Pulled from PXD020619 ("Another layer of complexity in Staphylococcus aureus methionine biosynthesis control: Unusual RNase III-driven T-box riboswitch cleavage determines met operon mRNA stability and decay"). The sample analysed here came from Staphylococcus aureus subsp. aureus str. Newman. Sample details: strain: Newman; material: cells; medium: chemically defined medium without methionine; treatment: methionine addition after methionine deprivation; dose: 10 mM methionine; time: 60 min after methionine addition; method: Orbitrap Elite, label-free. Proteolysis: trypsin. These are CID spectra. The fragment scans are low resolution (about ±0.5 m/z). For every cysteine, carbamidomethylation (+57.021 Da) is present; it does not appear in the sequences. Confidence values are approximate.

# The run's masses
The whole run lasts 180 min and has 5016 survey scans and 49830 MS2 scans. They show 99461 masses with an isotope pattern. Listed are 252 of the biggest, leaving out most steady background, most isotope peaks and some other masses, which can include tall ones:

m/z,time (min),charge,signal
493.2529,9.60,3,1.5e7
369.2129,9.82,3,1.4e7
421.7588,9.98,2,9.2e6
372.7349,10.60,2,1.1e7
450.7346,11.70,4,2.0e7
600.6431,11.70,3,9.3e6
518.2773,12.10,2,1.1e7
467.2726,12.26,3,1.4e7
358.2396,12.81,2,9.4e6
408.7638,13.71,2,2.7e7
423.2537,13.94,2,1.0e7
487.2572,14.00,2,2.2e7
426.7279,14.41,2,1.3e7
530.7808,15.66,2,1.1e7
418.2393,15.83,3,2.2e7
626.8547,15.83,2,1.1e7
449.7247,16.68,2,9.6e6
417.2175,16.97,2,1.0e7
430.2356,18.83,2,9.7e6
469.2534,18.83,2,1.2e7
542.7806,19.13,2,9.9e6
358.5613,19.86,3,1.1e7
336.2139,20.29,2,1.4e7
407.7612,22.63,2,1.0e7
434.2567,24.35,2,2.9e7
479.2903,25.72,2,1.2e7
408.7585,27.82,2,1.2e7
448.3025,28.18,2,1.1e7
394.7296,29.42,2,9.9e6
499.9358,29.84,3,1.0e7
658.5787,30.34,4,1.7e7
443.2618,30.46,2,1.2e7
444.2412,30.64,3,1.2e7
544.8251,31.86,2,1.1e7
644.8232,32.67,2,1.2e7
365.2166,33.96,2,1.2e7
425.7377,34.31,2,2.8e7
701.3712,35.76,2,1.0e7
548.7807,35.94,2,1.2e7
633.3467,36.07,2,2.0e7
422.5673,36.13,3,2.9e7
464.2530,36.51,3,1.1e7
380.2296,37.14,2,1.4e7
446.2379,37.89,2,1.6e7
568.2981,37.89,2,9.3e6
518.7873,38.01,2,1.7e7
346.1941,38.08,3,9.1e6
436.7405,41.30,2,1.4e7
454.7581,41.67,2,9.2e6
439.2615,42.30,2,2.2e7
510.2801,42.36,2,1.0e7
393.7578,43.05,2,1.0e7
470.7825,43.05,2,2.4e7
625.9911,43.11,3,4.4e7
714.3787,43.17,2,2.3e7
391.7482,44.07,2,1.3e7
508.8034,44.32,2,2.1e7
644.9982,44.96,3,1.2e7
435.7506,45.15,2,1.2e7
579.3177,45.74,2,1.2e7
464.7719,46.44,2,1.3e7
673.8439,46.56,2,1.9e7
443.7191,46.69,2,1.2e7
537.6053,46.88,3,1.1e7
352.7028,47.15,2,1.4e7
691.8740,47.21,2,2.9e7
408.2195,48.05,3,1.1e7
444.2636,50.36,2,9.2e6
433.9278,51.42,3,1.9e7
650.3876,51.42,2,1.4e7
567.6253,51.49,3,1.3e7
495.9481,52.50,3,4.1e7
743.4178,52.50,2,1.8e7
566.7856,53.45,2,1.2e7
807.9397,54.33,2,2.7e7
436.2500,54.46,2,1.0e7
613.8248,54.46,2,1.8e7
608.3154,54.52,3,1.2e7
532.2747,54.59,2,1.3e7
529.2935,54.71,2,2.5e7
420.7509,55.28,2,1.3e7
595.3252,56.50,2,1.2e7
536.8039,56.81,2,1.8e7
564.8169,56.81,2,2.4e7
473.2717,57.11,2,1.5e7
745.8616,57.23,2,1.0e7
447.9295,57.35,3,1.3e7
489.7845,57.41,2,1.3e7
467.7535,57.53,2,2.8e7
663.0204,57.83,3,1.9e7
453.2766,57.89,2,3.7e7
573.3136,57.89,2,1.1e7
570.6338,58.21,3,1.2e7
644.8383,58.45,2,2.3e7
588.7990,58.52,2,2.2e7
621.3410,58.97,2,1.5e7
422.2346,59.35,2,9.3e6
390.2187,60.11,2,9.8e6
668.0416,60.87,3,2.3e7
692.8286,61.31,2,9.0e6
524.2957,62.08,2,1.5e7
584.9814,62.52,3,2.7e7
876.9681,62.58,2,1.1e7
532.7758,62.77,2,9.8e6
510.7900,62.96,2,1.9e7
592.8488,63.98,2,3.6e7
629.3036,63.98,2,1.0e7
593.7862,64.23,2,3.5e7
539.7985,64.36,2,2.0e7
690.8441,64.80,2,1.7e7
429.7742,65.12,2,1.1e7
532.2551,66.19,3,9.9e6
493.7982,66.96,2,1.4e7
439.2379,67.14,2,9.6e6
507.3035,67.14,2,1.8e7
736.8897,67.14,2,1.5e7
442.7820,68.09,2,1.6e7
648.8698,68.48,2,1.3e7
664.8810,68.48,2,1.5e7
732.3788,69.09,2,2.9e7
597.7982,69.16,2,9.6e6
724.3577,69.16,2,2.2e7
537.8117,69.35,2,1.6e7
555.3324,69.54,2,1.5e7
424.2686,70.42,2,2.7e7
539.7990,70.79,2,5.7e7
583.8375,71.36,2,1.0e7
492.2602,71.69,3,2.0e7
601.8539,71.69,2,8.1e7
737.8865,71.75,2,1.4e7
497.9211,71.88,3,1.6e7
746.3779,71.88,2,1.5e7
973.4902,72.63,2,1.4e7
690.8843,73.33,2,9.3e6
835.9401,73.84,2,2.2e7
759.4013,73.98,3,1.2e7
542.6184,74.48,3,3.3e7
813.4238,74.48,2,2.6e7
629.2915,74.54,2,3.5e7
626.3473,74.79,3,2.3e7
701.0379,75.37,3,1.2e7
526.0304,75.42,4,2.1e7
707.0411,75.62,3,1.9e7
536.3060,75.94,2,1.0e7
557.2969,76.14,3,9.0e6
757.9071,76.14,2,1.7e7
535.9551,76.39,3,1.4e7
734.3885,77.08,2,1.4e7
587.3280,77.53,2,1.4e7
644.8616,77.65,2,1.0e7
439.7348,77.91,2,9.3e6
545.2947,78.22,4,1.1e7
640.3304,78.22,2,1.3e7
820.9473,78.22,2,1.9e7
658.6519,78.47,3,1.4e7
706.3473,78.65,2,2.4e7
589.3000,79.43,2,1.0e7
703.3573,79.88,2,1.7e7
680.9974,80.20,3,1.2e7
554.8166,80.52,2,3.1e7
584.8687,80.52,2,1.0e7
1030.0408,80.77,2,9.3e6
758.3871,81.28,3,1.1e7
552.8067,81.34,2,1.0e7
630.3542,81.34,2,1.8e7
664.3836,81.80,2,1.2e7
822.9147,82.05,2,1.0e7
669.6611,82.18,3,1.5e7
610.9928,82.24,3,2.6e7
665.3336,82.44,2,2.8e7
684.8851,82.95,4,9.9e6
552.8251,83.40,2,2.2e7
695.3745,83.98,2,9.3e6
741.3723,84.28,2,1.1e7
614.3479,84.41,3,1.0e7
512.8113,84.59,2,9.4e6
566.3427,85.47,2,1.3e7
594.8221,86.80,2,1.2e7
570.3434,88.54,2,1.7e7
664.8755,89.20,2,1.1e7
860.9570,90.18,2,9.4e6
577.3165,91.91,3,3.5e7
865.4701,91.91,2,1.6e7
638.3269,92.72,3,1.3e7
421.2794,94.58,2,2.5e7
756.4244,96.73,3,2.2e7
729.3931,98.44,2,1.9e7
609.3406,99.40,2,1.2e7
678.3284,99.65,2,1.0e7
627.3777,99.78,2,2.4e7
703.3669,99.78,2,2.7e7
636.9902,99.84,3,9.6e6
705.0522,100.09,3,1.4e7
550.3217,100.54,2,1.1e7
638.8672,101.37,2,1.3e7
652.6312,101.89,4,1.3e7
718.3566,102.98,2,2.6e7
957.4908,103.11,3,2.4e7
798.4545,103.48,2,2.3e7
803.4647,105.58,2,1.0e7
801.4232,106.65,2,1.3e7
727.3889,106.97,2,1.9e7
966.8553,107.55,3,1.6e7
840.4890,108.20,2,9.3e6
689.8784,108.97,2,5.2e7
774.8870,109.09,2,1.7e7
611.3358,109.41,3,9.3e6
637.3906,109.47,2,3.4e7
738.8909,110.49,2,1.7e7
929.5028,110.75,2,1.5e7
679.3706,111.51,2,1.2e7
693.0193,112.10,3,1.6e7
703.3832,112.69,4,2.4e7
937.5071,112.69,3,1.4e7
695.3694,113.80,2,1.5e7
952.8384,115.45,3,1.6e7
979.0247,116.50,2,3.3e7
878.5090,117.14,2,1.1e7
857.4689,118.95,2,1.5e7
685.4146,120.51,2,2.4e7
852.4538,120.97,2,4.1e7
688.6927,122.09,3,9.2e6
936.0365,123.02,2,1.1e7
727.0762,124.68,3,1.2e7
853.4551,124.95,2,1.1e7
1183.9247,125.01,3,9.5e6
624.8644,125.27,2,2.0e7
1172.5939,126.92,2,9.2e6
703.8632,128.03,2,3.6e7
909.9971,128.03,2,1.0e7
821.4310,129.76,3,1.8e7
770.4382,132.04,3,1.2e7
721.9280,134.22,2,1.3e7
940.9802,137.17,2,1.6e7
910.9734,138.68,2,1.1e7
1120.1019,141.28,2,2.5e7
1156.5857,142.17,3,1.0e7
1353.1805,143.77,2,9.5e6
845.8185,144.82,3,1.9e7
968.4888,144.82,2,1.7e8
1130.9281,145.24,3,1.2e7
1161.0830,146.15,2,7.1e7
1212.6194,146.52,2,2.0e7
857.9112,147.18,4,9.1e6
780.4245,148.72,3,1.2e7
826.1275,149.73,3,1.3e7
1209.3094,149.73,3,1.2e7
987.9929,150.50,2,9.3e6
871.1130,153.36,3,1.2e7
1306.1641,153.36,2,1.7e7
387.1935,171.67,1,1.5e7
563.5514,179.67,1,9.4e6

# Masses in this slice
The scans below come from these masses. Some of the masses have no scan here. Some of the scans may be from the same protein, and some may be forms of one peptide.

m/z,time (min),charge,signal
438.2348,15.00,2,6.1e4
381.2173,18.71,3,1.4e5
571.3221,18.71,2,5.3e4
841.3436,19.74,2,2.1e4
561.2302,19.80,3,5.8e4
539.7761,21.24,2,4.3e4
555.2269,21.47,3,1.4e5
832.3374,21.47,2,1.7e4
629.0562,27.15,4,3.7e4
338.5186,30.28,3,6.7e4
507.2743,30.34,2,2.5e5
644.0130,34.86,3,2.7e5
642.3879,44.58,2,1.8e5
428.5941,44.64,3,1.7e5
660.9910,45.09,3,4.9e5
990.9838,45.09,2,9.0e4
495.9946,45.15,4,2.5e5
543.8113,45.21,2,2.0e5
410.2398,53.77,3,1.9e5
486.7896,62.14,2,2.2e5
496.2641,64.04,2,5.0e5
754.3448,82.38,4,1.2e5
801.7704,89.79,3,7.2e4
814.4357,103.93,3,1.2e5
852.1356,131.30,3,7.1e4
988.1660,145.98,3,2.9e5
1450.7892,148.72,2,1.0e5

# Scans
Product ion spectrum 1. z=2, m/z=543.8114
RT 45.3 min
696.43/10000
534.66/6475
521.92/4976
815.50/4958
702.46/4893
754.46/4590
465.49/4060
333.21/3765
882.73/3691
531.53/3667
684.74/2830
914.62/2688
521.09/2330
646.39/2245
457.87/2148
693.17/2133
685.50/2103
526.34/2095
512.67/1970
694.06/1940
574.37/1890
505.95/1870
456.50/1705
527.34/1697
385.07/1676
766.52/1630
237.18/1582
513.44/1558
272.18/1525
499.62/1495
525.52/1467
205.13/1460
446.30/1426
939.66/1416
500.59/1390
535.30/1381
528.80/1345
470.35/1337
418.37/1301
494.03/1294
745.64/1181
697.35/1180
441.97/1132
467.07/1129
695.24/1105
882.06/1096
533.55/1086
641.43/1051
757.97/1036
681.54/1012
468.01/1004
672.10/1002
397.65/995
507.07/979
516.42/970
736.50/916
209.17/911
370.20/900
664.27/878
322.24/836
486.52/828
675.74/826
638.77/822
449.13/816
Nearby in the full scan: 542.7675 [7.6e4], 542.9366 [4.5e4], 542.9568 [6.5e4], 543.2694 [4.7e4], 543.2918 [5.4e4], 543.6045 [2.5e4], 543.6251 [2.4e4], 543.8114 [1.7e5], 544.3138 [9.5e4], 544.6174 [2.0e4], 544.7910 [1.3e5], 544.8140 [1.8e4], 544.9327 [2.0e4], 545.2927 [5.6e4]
Leading candidate: TAVLQQLKGE
Confidence: confident, 99%
From: Shikimate dehydrogenase (NADP(+)) (aroE, A6QHD8)
Peak labels:
  534.66 parent-H2O^2
  815.50 y(7)
  702.46 y(6)
  754.46 b(7)
  333.21 y(3)
  882.73 b(8)
  914.62 y(8)
  457.87 y(8)^2
  574.37 y(5)
  272.18 b(3)
  205.13 y(2)
  446.30 y(4)
  939.66 b(9)
  641.43 b(6)
  736.50 b(7)-H2O

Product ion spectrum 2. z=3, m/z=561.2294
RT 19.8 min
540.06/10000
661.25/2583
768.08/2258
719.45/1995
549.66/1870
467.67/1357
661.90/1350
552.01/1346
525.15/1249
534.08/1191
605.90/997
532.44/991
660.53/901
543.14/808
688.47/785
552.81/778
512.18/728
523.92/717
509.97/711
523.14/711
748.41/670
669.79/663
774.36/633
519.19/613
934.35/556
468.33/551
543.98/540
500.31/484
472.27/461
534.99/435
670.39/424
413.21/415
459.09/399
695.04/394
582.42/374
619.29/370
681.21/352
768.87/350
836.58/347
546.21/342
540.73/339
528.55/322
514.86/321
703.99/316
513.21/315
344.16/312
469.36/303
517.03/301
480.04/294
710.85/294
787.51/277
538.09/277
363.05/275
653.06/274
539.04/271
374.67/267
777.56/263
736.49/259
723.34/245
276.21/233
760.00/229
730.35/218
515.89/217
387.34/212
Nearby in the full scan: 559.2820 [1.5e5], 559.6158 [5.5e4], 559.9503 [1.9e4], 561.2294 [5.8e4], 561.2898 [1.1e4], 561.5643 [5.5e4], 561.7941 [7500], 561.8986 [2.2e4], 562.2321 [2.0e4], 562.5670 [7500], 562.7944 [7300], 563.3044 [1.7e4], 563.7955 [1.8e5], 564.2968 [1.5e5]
Leading candidate: M(+15.99)PVQFECNCSHEK
Confidence: confident, 99%
From: 33 kDa chaperonin (hslO, A6QEG4)
Peak labels:
  661.25 y(10)-NH3^2 or y(10)-H2O^2
  768.08 y(12)^2
  719.45 y(11)^2
  467.67 y(7)^2
  605.90 y(9)^2
  532.44 y(8)^2
  660.53 y(5)
  748.41 b(6)
  774.36 y(6)
  934.35 y(7)
  500.31 y(4)
  472.27 b(4)
  413.21 y(3)
  619.29 b(5)
  344.16 b(3)
  276.21 y(2)

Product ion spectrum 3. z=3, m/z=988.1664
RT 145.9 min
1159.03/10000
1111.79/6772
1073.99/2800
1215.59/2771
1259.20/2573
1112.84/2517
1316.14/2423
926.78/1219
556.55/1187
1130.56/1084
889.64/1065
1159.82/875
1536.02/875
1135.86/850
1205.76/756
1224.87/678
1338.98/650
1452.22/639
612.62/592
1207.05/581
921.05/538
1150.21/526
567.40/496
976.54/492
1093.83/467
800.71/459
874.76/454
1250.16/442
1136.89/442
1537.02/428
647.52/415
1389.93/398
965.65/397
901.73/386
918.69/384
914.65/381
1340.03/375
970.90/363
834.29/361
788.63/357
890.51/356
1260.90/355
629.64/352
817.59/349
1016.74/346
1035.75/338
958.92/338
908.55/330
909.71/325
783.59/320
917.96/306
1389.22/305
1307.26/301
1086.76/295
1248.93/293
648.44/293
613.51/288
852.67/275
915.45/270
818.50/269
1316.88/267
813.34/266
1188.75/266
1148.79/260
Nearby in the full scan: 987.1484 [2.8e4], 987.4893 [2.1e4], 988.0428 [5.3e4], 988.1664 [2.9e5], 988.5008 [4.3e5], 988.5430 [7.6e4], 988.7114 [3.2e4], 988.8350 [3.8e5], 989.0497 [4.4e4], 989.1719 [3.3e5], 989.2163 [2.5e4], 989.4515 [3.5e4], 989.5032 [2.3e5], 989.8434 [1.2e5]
Leading candidate: ANFNSLGLDDTYEALNIPIEDFHLIK
Confidence: confident, 99%
From: Shikimate dehydrogenase (NADP(+)) (aroE, A6QHD8)
Peak labels:
  1159.03 y(20)^2
  1111.79 y(9)
  1073.99 y(18)^2
  1215.59 y(21)^2
  1112.84 y(9) M+1
  1316.14 y(23)^2
  926.78 b(17)^2 or y(24)^3
  556.55 y(9)^2
  1130.56 y(19)^2 or b(11)-H2O
  1224.87 y(10)
  1338.98 y(11)
  1093.83 y(9)-H2O
  647.52 b(6)
  901.73 y(7)
  914.65 b(9)-H2O
  1340.03 y(11) M+1
  817.59 b(8)
  1148.79 b(11)

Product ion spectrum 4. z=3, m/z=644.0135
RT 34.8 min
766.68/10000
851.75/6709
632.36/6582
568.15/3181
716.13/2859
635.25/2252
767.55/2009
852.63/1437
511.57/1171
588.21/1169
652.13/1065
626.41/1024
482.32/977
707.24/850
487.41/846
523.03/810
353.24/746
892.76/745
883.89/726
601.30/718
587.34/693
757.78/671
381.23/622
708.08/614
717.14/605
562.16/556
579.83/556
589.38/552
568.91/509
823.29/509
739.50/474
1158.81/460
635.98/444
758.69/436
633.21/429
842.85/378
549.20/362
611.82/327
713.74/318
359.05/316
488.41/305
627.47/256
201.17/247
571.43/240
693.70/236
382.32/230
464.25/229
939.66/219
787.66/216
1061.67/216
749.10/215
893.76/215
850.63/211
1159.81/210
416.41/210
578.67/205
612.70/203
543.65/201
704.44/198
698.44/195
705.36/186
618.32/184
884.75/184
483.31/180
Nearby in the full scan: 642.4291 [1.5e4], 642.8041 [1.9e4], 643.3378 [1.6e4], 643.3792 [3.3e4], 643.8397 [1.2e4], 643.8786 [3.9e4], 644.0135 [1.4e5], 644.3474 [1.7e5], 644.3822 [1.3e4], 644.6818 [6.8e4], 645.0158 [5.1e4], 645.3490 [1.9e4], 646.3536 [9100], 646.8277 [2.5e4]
Leading candidate: EVGLTQEEAKEQTALRK
Confidence: confident, 99%
From: UPF0291 protein SAV1341 (SAV1341, P60074)
Peak labels:
  766.68 y(13)^2
  851.75 y(15)^2
  568.15 y(15)^3
  716.13 y(12)^2
  511.57 y(13)^3
  588.21 y(5)
  652.13 y(11)^2
  482.32 b(5)-H2O
  707.24 y(12)-H2O^2 or y(12)-NH3^2
  487.41 y(4) or y(8)^2
  523.03 y(9)^2
  587.34 y(10)^2
  381.23 b(4)-H2O
  589.38 y(5) M+1
  201.17 a(2)
  382.32 b(4)-H2O M+1
  416.41 y(3)
  483.31 b(5)-H2O M+1

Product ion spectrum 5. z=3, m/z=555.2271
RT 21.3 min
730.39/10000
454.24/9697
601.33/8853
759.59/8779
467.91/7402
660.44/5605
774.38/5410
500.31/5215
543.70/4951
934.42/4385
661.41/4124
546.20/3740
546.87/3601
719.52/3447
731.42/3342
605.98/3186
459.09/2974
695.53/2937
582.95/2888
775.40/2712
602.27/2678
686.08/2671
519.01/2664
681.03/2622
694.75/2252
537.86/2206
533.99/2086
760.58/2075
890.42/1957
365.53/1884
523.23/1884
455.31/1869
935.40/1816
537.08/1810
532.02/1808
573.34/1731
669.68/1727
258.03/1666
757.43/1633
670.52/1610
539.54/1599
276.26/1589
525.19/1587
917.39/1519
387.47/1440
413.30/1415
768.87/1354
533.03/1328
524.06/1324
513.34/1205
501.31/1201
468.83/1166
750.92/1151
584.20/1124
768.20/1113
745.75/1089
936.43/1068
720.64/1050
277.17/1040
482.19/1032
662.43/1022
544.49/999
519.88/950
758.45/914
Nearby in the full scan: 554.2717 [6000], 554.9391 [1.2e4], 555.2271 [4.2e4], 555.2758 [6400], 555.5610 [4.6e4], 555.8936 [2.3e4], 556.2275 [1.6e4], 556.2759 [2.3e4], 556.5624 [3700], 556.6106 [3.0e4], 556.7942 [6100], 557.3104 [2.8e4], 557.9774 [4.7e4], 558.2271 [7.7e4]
Leading candidate: unidentified

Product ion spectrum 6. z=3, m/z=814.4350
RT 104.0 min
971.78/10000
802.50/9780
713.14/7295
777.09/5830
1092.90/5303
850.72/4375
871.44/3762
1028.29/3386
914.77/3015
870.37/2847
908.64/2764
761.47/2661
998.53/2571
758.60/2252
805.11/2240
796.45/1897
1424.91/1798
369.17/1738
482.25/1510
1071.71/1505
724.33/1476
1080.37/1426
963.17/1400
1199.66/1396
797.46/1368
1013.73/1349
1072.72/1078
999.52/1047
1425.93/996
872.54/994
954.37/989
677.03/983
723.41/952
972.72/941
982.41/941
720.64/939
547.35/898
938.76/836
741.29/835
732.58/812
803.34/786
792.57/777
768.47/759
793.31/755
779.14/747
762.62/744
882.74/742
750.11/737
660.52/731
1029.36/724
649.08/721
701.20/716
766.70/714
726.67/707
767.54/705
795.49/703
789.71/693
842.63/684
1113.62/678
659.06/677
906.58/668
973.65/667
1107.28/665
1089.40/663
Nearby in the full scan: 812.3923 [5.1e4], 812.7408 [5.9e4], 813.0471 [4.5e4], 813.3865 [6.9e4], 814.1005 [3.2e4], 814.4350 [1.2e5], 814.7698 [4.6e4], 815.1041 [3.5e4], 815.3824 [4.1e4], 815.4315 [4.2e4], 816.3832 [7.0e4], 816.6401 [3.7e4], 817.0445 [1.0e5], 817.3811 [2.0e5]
Leading candidate: QQEINQFKPQQYFTLSLTVK as its M+1 isotope
Confidence: confident, 99%
From: DNA topoisomerase 3 (topB, Q99S17)
Peak labels:
  971.78 y(16)^2
  713.14 y(12)^2
  777.09 y(13)^2
  1092.90 y(18)^2
  850.72 y(14)^2
  871.44 b(7)-NH3
  1028.29 y(17)^2
  914.77 y(15)^2
  870.37 b(7)-H2O
  908.64 y(8)
  761.47 y(7)
  998.53 b(8)-H2O
  1424.91 y(12)
  369.17 b(3)-NH3
  482.25 b(4)-NH3
  1071.71 y(9)
  724.33 b(6)-NH3
  1199.66 y(10)
  1072.72 y(9) M+1
  999.52 b(8)-H2O M+1
  1425.93 y(12) M+1
  872.54 b(7)-NH3 M+1
  723.41 b(6)-H2O
  982.41 b(16)-H2O^2 or b(16)-NH3^2
  547.35 y(5)
  938.76 b(15)-H2O^2
  741.29 b(6)
  762.62 y(7) M+1
  660.52 y(6)
  1113.62 b(9)

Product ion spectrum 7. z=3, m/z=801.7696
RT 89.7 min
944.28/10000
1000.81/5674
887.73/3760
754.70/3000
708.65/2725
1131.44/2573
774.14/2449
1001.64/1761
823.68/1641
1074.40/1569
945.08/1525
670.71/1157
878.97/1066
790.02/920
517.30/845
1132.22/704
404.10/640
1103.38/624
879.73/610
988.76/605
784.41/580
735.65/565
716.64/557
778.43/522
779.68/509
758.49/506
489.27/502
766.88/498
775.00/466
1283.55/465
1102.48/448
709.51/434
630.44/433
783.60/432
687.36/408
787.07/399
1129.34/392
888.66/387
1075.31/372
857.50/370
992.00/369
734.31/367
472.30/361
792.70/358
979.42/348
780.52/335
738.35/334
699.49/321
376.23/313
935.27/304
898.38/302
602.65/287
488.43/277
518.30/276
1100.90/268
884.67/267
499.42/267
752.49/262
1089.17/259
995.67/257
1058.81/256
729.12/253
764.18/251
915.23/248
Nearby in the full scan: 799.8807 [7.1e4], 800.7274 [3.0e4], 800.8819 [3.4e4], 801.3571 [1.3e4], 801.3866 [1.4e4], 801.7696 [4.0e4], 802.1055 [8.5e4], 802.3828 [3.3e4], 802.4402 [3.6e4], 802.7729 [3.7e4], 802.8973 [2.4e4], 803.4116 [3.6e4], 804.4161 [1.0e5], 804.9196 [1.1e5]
Leading candidate: AAGGFIIQVMPGAKDETISKLEK
Confidence: confident, 99%
From: 33 kDa chaperonin (hslO, A6QEG4)
Peak labels:
  944.28 y(17)^2 or b(19)^2
  1000.81 y(18)^2
  887.73 y(16)^2
  754.70 y(21)^3
  708.65 y(13)^2
  1131.44 y(21)^2
  774.14 y(14)^2
  823.68 y(15)^2
  1074.40 y(19)^2
  517.30 y(4) or b(6)
  404.10 b(5)
  758.49 b(8)
  630.44 b(7)
  1129.34 b(22)^2
  857.50 b(9)
  729.12 b(15)^2

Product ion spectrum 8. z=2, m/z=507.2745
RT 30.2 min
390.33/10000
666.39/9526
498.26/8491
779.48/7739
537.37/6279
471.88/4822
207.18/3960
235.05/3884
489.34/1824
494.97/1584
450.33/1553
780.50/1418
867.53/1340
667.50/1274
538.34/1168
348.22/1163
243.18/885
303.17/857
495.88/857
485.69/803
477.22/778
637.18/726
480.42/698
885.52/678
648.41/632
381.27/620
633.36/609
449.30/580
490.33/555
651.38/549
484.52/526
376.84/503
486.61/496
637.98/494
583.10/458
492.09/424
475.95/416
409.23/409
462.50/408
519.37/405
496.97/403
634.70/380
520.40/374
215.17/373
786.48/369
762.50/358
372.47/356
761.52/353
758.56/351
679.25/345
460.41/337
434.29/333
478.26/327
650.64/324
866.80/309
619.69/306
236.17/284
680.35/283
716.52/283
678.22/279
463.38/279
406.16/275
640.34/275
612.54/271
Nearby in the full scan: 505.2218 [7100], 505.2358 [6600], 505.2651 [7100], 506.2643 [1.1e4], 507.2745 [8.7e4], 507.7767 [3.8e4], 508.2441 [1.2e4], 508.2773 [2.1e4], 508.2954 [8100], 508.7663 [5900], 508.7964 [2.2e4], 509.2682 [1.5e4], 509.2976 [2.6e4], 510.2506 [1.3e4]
Leading candidate: AYLESFRK
Confidence: confident, 99%
From: UPF0291 protein SAV1341 (SAV1341, P60074)
Peak labels:
  390.33 y(6)^2
  666.39 y(5)
  498.26 parent-H2O^2
  779.48 y(6)
  537.37 y(4)
  471.88 y(7)^2
  207.18 a(2)
  235.05 b(2)
  450.33 y(3)
  780.50 y(6) M+1
  867.53 b(7)
  667.50 y(5) M+1
  538.34 y(4) M+1
  348.22 b(3)
  303.17 y(2)
  477.22 b(4)
  648.41 y(5)-H2O
  449.30 a(4)
  519.37 y(4)-H2O
  762.50 y(6)-NH3
  761.52 y(6)-H2O
  478.26 b(4) M+1

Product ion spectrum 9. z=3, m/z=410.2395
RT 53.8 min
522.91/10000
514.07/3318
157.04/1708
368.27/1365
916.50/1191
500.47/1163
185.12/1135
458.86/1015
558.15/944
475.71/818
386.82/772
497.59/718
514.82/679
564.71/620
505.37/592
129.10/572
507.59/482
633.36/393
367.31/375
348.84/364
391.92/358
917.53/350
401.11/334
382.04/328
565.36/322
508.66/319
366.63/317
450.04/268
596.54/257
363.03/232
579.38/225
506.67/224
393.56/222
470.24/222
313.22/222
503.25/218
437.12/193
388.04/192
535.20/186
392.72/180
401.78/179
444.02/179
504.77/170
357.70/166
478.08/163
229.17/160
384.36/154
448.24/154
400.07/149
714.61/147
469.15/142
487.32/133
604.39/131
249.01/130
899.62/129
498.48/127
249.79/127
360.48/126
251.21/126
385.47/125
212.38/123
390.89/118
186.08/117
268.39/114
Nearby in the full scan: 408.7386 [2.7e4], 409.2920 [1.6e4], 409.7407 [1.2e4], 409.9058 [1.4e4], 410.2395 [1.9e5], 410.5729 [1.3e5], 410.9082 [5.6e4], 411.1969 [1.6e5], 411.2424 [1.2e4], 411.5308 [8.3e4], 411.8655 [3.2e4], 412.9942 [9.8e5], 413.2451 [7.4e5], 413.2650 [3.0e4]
Leading candidate: ALQAIFDVVPR
Confidence: likely, 80%
From: Probable queuosine precursor transporter (TMSFP482_13590, A0A5S9C4I1), if the peptide is right
Peak labels:
  522.91 y(9)^2
  514.07 y(9)-H2O^2
  157.04 a(2) or y(1)-H2O
  916.50 y(8)
  185.12 b(2)
  458.86 y(8)^2
  917.53 y(8) M+1
  366.63 y(6)^2
  579.38 y(10)^2
  313.22 b(3)

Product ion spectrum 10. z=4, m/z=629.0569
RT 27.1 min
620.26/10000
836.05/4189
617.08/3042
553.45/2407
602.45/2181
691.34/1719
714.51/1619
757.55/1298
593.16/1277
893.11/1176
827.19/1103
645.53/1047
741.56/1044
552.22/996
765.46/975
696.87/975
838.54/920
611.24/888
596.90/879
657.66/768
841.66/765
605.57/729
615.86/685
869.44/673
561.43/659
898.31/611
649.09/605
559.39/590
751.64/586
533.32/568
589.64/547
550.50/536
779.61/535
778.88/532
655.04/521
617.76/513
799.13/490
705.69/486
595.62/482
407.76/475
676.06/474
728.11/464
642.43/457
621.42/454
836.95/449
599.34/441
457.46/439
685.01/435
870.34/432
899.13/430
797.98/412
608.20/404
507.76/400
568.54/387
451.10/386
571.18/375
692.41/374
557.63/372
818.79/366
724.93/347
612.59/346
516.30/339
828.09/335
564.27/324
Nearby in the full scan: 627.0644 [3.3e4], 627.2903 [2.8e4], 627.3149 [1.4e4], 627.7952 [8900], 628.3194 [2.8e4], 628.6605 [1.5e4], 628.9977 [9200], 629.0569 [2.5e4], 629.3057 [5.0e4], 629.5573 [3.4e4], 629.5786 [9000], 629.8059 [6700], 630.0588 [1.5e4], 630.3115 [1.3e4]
Leading candidate: ENAQHHDSLIQHHQFASGTSIR
Confidence: confident, 99%
From: tRNA(Met) cytidine acetate ligase (tmcAL, Q99UX8)
Peak labels:
  620.26 y(6)
  691.34 y(7)
  757.55 y(20)^3
  645.53 y(17)^3
  741.56 y(13)^2
  552.22 y(10)^2 or a(5)
  765.46 b(13)-H2O^2
  696.87 b(12)-H2O^2
  838.54 y(8) or b(14)^2
  533.32 y(5)
  621.42 y(6) M+1
  692.41 y(7) M+1

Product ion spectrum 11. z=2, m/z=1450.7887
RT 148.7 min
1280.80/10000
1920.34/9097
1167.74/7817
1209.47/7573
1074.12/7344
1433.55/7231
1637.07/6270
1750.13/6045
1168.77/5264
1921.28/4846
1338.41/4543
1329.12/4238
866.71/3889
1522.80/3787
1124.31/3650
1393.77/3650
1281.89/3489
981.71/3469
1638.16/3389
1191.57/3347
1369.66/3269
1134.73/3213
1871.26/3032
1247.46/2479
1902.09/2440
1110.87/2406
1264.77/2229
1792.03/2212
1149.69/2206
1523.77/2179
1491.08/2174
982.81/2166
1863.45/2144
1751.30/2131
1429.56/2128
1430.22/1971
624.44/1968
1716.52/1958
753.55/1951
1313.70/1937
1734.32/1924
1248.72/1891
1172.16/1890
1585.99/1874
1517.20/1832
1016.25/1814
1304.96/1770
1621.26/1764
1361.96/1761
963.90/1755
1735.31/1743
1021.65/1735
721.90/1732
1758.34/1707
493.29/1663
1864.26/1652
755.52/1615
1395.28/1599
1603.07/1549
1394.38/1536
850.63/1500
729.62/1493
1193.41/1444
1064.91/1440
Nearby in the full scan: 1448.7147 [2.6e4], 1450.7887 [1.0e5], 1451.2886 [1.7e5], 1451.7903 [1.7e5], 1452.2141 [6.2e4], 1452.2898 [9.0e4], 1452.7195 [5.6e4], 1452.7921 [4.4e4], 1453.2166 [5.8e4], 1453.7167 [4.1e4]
Leading candidate: LIEQGLTPEGLLNEILGEDHVQILEK
Confidence: confident, 99%
From: 33 kDa chaperonin (hslO, A6QEG4)
Peak labels:
  1280.80 y(11)
  1920.34 y(17)
  1167.74 y(10)
  1209.47 y(22)^2
  1637.07 y(14)
  1750.13 y(15)
  1168.77 y(10) M+1
  1921.28 y(17) M+1
  866.71 y(7)
  1522.80 y(13)
  1124.31 y(20)^2
  1393.77 y(12)
  1281.89 y(11) M+1
  981.71 y(8) or b(9)
  1638.16 y(14) M+1
  1134.73 b(11)-NH3
  1902.09 b(18)-H2O or y(17)-H2O
  1110.87 y(9)
  1264.77 b(12)
  1149.69 y(10)-H2O
  1523.77 y(13) M+1
  1491.08 b(14)-NH3
  1751.30 y(15) M+1
  1734.32 b(16)
  1016.25 y(18)-H2O^2
  1621.26 b(15)
  1361.96 b(13)-NH3
  1735.31 b(16) M+1
  1021.65 b(10)-NH3
  755.52 b(7)
  1603.07 b(15)-H2O
  1394.38 y(25)^2
  729.62 y(6)
  1064.91 y(19)-H2O^2

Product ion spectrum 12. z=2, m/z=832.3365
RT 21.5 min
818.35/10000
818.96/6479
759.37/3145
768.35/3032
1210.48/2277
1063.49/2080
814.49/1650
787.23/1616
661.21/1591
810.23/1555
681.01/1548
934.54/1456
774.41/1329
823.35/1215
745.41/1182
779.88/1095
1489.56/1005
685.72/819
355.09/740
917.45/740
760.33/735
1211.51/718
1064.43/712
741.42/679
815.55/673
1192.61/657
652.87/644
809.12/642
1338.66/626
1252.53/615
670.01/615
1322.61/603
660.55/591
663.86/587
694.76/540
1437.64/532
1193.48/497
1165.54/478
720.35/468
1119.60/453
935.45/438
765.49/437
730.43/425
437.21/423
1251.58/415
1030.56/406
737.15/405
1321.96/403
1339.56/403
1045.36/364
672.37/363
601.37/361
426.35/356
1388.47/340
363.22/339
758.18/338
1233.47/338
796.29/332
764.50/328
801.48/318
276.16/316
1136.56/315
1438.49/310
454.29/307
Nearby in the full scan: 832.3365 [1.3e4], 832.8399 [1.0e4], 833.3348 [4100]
Leading candidate: unassigned

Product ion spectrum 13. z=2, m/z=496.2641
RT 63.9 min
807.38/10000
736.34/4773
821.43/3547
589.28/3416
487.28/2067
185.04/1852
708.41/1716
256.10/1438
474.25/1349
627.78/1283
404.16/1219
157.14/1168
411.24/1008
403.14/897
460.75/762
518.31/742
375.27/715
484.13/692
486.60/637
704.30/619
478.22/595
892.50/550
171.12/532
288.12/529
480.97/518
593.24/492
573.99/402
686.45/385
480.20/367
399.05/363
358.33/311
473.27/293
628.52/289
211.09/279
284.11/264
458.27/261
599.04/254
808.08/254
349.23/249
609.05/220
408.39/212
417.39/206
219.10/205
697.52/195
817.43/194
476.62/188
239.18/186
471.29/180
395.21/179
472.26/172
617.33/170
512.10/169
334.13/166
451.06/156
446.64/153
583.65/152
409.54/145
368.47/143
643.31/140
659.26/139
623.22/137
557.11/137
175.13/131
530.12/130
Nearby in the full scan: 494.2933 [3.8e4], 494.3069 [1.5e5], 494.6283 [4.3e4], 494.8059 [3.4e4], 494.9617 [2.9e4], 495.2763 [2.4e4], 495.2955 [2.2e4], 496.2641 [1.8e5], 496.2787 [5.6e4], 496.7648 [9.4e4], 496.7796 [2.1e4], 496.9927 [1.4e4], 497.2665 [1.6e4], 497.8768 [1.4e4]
Leading candidate: ALAFDGEIR
Confidence: confident, 99%
From: 33 kDa chaperonin (hslO, A6QEG4)
Peak labels:
  807.38 y(7)
  736.34 y(6)
  589.28 y(5)
  487.28 parent-H2O^2
  185.04 b(2)
  256.10 b(3)
  474.25 y(4)
  404.16 y(7)^2
  157.14 a(2)
  403.14 b(4)
  460.75 y(8)^2
  518.31 b(5)
  375.27 a(4)
  704.30 b(7)
  288.12 y(2)
  817.43 b(8)
  175.13 y(1)

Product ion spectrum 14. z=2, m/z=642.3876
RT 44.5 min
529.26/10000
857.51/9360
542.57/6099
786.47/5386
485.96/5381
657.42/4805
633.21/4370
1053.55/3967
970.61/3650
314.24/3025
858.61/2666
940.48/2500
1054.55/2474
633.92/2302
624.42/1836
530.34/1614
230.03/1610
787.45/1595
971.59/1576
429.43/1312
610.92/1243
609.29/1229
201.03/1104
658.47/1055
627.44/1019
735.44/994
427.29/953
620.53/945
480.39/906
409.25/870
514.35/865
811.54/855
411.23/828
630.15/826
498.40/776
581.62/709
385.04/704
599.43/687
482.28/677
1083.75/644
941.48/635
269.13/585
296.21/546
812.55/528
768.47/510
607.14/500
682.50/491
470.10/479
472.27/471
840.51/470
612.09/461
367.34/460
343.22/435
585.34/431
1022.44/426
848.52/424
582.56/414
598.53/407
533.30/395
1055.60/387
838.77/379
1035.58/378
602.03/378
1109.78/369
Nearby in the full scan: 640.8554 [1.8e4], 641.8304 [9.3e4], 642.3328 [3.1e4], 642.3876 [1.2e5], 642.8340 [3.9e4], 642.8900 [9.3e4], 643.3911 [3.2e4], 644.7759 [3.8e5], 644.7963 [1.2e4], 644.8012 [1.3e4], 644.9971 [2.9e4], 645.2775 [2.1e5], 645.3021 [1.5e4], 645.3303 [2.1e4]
Leading candidate: SLILAEKPSVAR
Confidence: confident, 99%
From: DNA topoisomerase 3 (topB, Q99S17)
Peak labels:
  529.26 y(5)
  857.51 y(8)
  542.57 y(10)^2
  786.47 y(7)
  485.96 y(9)^2
  657.42 y(6)
  633.21 parent-H2O^2
  970.61 y(9)
  314.24 b(3)
  858.61 y(8) M+1
  530.34 y(5) M+1
  787.45 y(7) M+1
  971.59 y(9) M+1
  429.43 y(8)^2
  609.29 b(6)-H2O
  201.03 b(2)
  658.47 y(6) M+1
  627.44 b(6)
  427.29 b(4)
  480.39 b(5)-H2O
  409.25 b(4)-H2O
  498.40 b(5)
  1083.75 y(10)
  296.21 b(3)-H2O
  768.47 y(7)-H2O
  840.51 y(8)-NH3
  1109.78 b(11)

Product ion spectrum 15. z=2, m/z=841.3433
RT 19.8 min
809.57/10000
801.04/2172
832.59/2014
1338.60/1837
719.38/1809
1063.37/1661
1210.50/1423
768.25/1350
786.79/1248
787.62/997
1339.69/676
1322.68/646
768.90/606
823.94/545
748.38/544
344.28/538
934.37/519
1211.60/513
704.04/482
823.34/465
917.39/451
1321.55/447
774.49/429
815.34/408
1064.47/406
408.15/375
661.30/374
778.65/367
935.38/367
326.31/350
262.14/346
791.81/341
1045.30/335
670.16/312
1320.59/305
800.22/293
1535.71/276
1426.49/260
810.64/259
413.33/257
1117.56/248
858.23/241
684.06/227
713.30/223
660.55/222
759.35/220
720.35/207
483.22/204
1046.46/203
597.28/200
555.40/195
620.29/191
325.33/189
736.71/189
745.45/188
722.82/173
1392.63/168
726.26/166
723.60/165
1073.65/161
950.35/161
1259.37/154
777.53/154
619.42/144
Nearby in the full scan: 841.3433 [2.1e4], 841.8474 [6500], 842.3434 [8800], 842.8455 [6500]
Same neutral mass as scan 2, at another charge and at about the same time. The peaks in common include scan 2's b(3), b(5), b(6), y(3), y(6), y(7) and y(11)^2.
Leading candidate: M(+15.99)PVQFECNCSHEK
Confidence: confident, 99%
From: 33 kDa chaperonin (hslO, A6QEG4)
Peak labels:
  832.59 parent-H2O^2
  1338.60 y(10)
  719.38 y(11)^2
  1063.37 y(8)
  1210.50 y(9)
  768.25 b(12)^2 or y(12)^2
  1339.69 y(10) M+1
  748.38 b(6)
  344.28 b(3)
  934.37 y(7)
  1211.60 y(9) M+1
  917.39 y(7)-NH3
  1321.55 y(10)-NH3
  774.49 y(6)
  1064.47 y(8) M+1
  935.38 y(7) M+1
  326.31 b(3)-H2O
  1320.59 y(10)-H2O
  1535.71 b(12)
  413.33 y(3)
  483.22 y(4)-NH3
  619.42 b(5)

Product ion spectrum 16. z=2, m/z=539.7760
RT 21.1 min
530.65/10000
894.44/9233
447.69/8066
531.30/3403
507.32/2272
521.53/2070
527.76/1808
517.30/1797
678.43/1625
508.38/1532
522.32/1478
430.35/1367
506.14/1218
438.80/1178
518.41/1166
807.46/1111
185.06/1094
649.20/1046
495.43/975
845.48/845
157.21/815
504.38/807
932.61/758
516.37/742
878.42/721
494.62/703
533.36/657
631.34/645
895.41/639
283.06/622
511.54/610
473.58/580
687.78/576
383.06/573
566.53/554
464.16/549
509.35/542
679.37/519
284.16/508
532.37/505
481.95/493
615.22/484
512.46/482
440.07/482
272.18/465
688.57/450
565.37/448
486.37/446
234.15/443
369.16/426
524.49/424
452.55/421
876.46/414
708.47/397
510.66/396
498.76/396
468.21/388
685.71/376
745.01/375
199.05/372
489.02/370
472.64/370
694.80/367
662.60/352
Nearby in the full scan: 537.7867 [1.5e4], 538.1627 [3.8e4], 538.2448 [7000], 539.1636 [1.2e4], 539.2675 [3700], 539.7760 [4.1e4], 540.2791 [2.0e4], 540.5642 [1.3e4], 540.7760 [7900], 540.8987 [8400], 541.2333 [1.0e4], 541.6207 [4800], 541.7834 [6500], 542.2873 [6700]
Leading candidate: AISEM(+15.99)TPVSK
Confidence: confident, 99%
From: 33 kDa chaperonin (hslO, A6QEG4)
Peak labels:
  530.65 parent-H2O^2
  894.44 y(8)
  447.69 y(8)^2
  678.43 y(6)
  430.35 y(4)
  438.80 y(8)-H2O^2
  807.46 y(7)
  185.06 b(2)
  649.20 b(6)
  495.43 y(9)-H2O^2
  845.48 b(8)
  157.21 a(2)
  504.38 y(9)^2
  932.61 b(9)
  631.34 b(6)-H2O
  895.41 y(8) M+1
  679.37 y(6) M+1
  272.18 b(3)
  234.15 y(2)
  876.46 y(8)-H2O

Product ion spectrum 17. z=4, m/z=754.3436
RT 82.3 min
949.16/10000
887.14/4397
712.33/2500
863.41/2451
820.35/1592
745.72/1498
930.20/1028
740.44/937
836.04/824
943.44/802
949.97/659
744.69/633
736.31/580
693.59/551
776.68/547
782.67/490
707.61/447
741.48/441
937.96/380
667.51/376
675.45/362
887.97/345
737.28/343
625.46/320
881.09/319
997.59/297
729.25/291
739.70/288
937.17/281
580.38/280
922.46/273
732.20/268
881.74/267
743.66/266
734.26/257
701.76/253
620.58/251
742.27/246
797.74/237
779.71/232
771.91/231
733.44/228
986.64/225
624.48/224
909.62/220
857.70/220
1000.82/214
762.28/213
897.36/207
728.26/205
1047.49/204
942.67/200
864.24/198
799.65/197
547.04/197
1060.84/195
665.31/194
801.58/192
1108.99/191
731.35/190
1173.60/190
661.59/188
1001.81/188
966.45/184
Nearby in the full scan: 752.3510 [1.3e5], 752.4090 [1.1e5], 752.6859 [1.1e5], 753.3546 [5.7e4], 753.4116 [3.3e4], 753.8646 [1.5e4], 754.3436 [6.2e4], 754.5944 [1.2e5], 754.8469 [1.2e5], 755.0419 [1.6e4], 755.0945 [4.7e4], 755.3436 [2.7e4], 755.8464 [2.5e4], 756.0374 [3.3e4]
Leading candidate: GLGEAEIQNMIKEDHGAEAVCHFCGNK
Confidence: confident, 99%
From: 33 kDa chaperonin (hslO, A6QEG4)
Peak labels:
  949.16 y(25)^3
  887.14 y(23)^3
  863.41 y(22)^3
  820.35 y(21)^3
  930.20 y(16)^2
  997.59 b(19)^2
  922.46 y(7)
  762.28 y(6)

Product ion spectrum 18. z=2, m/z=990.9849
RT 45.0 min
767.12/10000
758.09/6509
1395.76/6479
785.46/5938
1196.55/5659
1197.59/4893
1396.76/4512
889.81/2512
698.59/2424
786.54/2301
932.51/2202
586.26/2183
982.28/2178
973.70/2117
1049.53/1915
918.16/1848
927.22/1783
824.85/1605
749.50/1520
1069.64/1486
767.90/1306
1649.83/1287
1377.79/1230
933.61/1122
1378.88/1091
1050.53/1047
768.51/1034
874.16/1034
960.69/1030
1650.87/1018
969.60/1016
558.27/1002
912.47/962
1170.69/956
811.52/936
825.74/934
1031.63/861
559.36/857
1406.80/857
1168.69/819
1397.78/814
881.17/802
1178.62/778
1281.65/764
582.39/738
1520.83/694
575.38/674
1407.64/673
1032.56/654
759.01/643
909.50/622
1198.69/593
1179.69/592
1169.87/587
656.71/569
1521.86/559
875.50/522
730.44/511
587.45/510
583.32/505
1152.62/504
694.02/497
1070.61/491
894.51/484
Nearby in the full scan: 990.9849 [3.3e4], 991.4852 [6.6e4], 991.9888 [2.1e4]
Leading candidate: AYVDHPQTHFPLNEQGK
Confidence: confident, 99%
From: 33 kDa chaperonin (hslO, A6QEG4)
Peak labels:
  767.12 y(13)^2
  758.09 y(13)-H2O^2
  1395.76 y(12)
  785.46 y(7)
  1196.55 b(10)
  1197.59 b(10) M+1
  1396.76 y(12) M+1
  698.59 y(12)^2
  786.54 y(7) M+1
  932.51 y(8)
  586.26 b(5)
  982.28 parent-H2O^2
  1049.53 b(9)
  918.16 b(16)^2
  1069.64 y(9)
  1649.83 b(14)
  1377.79 y(12)-H2O
  933.61 y(8) M+1
  1378.88 y(12)-H2O M+1
  1050.53 b(9) M+1
  768.51 y(7)-NH3
  874.16 y(15)^2
  1650.87 b(14) M+1
  558.27 a(5) or y(5)-NH3
  912.47 b(8)
  1170.69 y(10)
  811.52 b(7)
  1406.80 b(12)
  1178.62 b(10)-H2O
  1281.65 y(11)-NH3
  1520.83 b(13)
  575.38 y(5)
  1407.64 b(12) M+1
  1521.86 b(13) M+1
  587.45 b(5) M+1
  1152.62 y(10)-H2O
  1070.61 y(9) M+1
  894.51 b(8)-H2O

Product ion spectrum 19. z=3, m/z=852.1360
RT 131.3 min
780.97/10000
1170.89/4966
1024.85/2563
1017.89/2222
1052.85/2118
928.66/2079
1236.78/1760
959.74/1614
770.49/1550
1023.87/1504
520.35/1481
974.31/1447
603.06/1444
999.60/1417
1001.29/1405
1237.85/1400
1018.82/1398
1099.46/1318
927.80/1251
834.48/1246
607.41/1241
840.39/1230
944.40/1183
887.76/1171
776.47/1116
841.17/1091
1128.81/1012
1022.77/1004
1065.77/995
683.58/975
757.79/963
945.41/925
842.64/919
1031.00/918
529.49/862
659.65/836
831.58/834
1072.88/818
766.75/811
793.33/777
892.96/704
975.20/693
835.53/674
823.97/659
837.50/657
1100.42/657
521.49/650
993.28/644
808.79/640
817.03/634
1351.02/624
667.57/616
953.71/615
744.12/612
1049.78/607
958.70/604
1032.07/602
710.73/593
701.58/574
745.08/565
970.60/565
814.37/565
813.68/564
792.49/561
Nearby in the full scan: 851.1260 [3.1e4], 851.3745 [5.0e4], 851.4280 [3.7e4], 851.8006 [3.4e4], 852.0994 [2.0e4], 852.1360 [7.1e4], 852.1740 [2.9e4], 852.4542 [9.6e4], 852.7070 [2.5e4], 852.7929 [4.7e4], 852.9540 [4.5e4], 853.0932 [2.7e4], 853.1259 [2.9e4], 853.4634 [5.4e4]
Leading candidate: DIQHLYVTPHITLNQIFPYLK as its M+1 isotope
Confidence: likely, 70%
Runners-up: DIQHLYVTPHITLN(+0.98)QIFPYLK - unlikely, 25%
A deamidated peptide is hard to tell from a heavier isotope of the unmodified one.
From: tRNA(Met) cytidine acetate ligase (tmcAL, Q99UX8)
Peak labels under the best match:
  1017.89 b(17)^2
  1236.78 y(10)
  770.49 b(6)
  520.35 y(4)
  974.31 y(16)^2
  603.06 b(10)^2
  1237.85 y(10) M+1
  1099.46 y(18)^2
  607.41 b(5)
  944.40 b(16)^2
  887.76 b(15)^2
  1022.77 y(8)
  1031.00 y(17)^2
  659.65 b(11)^2
  766.75 b(13)^2
  521.49 y(4) M+1
  667.57 y(5)
  744.12 y(12)^2
  970.60 b(8)
  813.68 y(20)^3
  792.49 y(13)^2

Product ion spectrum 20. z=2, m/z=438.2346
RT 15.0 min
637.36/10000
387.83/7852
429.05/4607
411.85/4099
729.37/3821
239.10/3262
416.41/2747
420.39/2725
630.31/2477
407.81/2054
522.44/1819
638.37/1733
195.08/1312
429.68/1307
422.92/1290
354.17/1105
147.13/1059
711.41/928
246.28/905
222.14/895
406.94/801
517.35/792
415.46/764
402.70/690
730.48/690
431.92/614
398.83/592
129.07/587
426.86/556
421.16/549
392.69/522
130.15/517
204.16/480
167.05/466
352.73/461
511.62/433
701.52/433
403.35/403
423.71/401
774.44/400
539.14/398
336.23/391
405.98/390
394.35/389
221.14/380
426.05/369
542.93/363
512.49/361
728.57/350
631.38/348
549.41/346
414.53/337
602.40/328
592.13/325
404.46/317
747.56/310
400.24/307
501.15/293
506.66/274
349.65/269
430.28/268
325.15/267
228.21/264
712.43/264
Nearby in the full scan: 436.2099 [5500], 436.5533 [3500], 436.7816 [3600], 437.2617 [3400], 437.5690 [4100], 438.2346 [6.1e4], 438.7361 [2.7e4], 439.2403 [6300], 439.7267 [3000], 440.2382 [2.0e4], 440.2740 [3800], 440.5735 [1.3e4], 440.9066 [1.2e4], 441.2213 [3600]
Leading candidate: THDYIVK
Confidence: confident, 99%
From: 33 kDa chaperonin (hslO, A6QEG4)
Peak labels:
  637.36 y(5)
  387.83 y(6)^2
  429.05 parent-H2O^2
  729.37 b(6)
  239.10 b(2)
  630.31 b(5)
  522.44 y(4)
  638.37 y(5) M+1
  354.17 b(3)
  147.13 y(1)
  711.41 b(6)-H2O
  246.28 y(2)
  222.14 b(2)-NH3
  517.35 b(4)
  730.48 b(6) M+1
  774.44 y(6)
  336.23 b(3)-H2O
  221.14 b(2)-H2O
  631.38 b(5) M+1
  228.21 y(2)-H2O
  712.43 b(6)-H2O M+1

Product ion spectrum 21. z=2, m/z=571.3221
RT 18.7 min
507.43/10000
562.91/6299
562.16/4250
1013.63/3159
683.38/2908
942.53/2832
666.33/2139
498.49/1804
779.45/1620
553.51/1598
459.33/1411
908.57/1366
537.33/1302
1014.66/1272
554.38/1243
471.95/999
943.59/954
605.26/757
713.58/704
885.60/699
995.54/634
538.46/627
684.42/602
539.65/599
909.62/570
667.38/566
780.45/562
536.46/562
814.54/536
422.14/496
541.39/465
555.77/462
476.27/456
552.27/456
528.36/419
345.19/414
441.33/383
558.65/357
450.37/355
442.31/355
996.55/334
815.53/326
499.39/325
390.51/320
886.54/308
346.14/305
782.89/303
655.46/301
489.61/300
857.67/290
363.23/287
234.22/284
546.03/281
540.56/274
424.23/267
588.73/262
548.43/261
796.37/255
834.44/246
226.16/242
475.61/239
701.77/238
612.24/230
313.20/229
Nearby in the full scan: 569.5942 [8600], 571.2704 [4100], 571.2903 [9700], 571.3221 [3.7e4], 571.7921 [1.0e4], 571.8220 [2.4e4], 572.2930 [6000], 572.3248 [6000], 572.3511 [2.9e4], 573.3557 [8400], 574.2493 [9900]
Against scan 8, the neutral mass is about 128.10 Da heavier. Shared peaks include scan 8's y(3), y(4), y(5), y(6) and y(7)^2. Shifted by that mass: scan 8's b(2) to 363.23 (b(3) here), b(3) to 476.27 (b(4) here), b(4) to 605.26 (b(5) here).
Leading candidate: KAYLESFRK
Confidence: confident, 99%
From: UPF0291 protein SAV1341 (SAV1341, P60074)
Peak labels:
  507.43 y(8)^2
  562.16 parent-H2O^2
  1013.63 y(8)
  942.53 y(7)
  666.33 y(5)
  498.49 b(8)^2 or y(8)-H2O^2
  779.45 y(6)
  459.33 b(4)-NH3
  537.33 y(4)
  1014.66 y(8) M+1
  471.95 y(7)^2
  943.59 y(7) M+1
  605.26 b(5)
  538.46 y(4) M+1
  667.38 y(5) M+1
  780.45 y(6) M+1
  476.27 b(4)
  345.19 b(3)-H2O
  450.37 y(3)
  363.23 b(3)

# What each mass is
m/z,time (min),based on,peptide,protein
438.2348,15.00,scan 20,THDYIVK,hslO
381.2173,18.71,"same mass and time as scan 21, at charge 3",KAYLESFRK,SAV1341
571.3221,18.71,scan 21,KAYLESFRK,SAV1341
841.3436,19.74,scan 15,M(+15.99)PVQFECNCSHEK,hslO
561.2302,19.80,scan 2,M(+15.99)PVQFECNCSHEK,hslO
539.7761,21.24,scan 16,AISEM(+15.99)TPVSK,hslO
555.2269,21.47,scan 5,no label,-
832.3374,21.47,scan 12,no label,-
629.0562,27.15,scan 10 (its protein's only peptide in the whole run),ENAQHHDSLIQHHQFASGTSIR,tmcAL (rests on one peptide)
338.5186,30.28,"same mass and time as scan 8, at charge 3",AYLESFRK,SAV1341
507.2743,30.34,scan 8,AYLESFRK,SAV1341
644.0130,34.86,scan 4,EVGLTQEEAKEQTALRK,SAV1341
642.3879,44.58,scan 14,SLILAEKPSVAR,topB
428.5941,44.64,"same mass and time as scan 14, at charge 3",SLILAEKPSVAR,topB
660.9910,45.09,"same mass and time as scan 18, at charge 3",AYVDHPQTHFPLNEQGK,hslO
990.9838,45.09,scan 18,AYVDHPQTHFPLNEQGK,hslO
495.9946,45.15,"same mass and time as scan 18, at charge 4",AYVDHPQTHFPLNEQGK,hslO
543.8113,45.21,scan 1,TAVLQQLKGE,aroE
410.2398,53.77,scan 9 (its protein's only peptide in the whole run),ALQAIFDVVPR (uncertain),"Probable queuosine precursor transporter (A0A5S9C4I1), if the peptide is right (rests on one peptide)"
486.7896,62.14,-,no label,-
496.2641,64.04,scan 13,ALAFDGEIR,hslO
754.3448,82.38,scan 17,GLGEAEIQNMIKEDHGAEAVCHFCGNK,hslO
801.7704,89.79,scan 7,AAGGFIIQVMPGAKDETISKLEK,hslO
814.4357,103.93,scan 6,QQEINQFKPQQYFTLSLTVK as its M+1 isotope,topB
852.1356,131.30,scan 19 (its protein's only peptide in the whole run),DIQHLYVTPHITLNQIFPYLK as its M+1 isotope (uncertain),tmcAL (rests on one peptide)
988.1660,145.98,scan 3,ANFNSLGLDDTYEALNIPIEDFHLIK,aroE
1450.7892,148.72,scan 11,LIEQGLTPEGLLNEILGEDHVQILEK,hslO

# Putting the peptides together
- Scans 1 and 3: 2 peptides of Shikimate dehydrogenase (NADP(+)) (aroE, A6QHD8). These scans cover residues 21-46 and 259-268 of its 268 residues.
- Scans 2, 7, 11, 13, 15, 16, 17, 18 and 20: 8 peptides of 33 kDa chaperonin (hslO, A6QEG4). These scans cover residues 2-17, 89-105, 173-244 and 251-277 of its 293 residues.
- Scans 4, 8 and 21: 3 peptides of UPF0291 protein SAV1341 (SAV1341, P60074). These scans cover residues 20-44 of its 79 residues.
- Scans 6 and 14: 2 peptides of DNA topoisomerase 3 (topB, Q99S17). These scans cover residues 3-14 and 202-221 of its 711 residues.
- Scans 10 and 19: 2 peptides of tRNA(Met) cytidine acetate ligase (tmcAL, Q99UX8). These scans cover residues 179-200 and 217-237 of its 379 residues.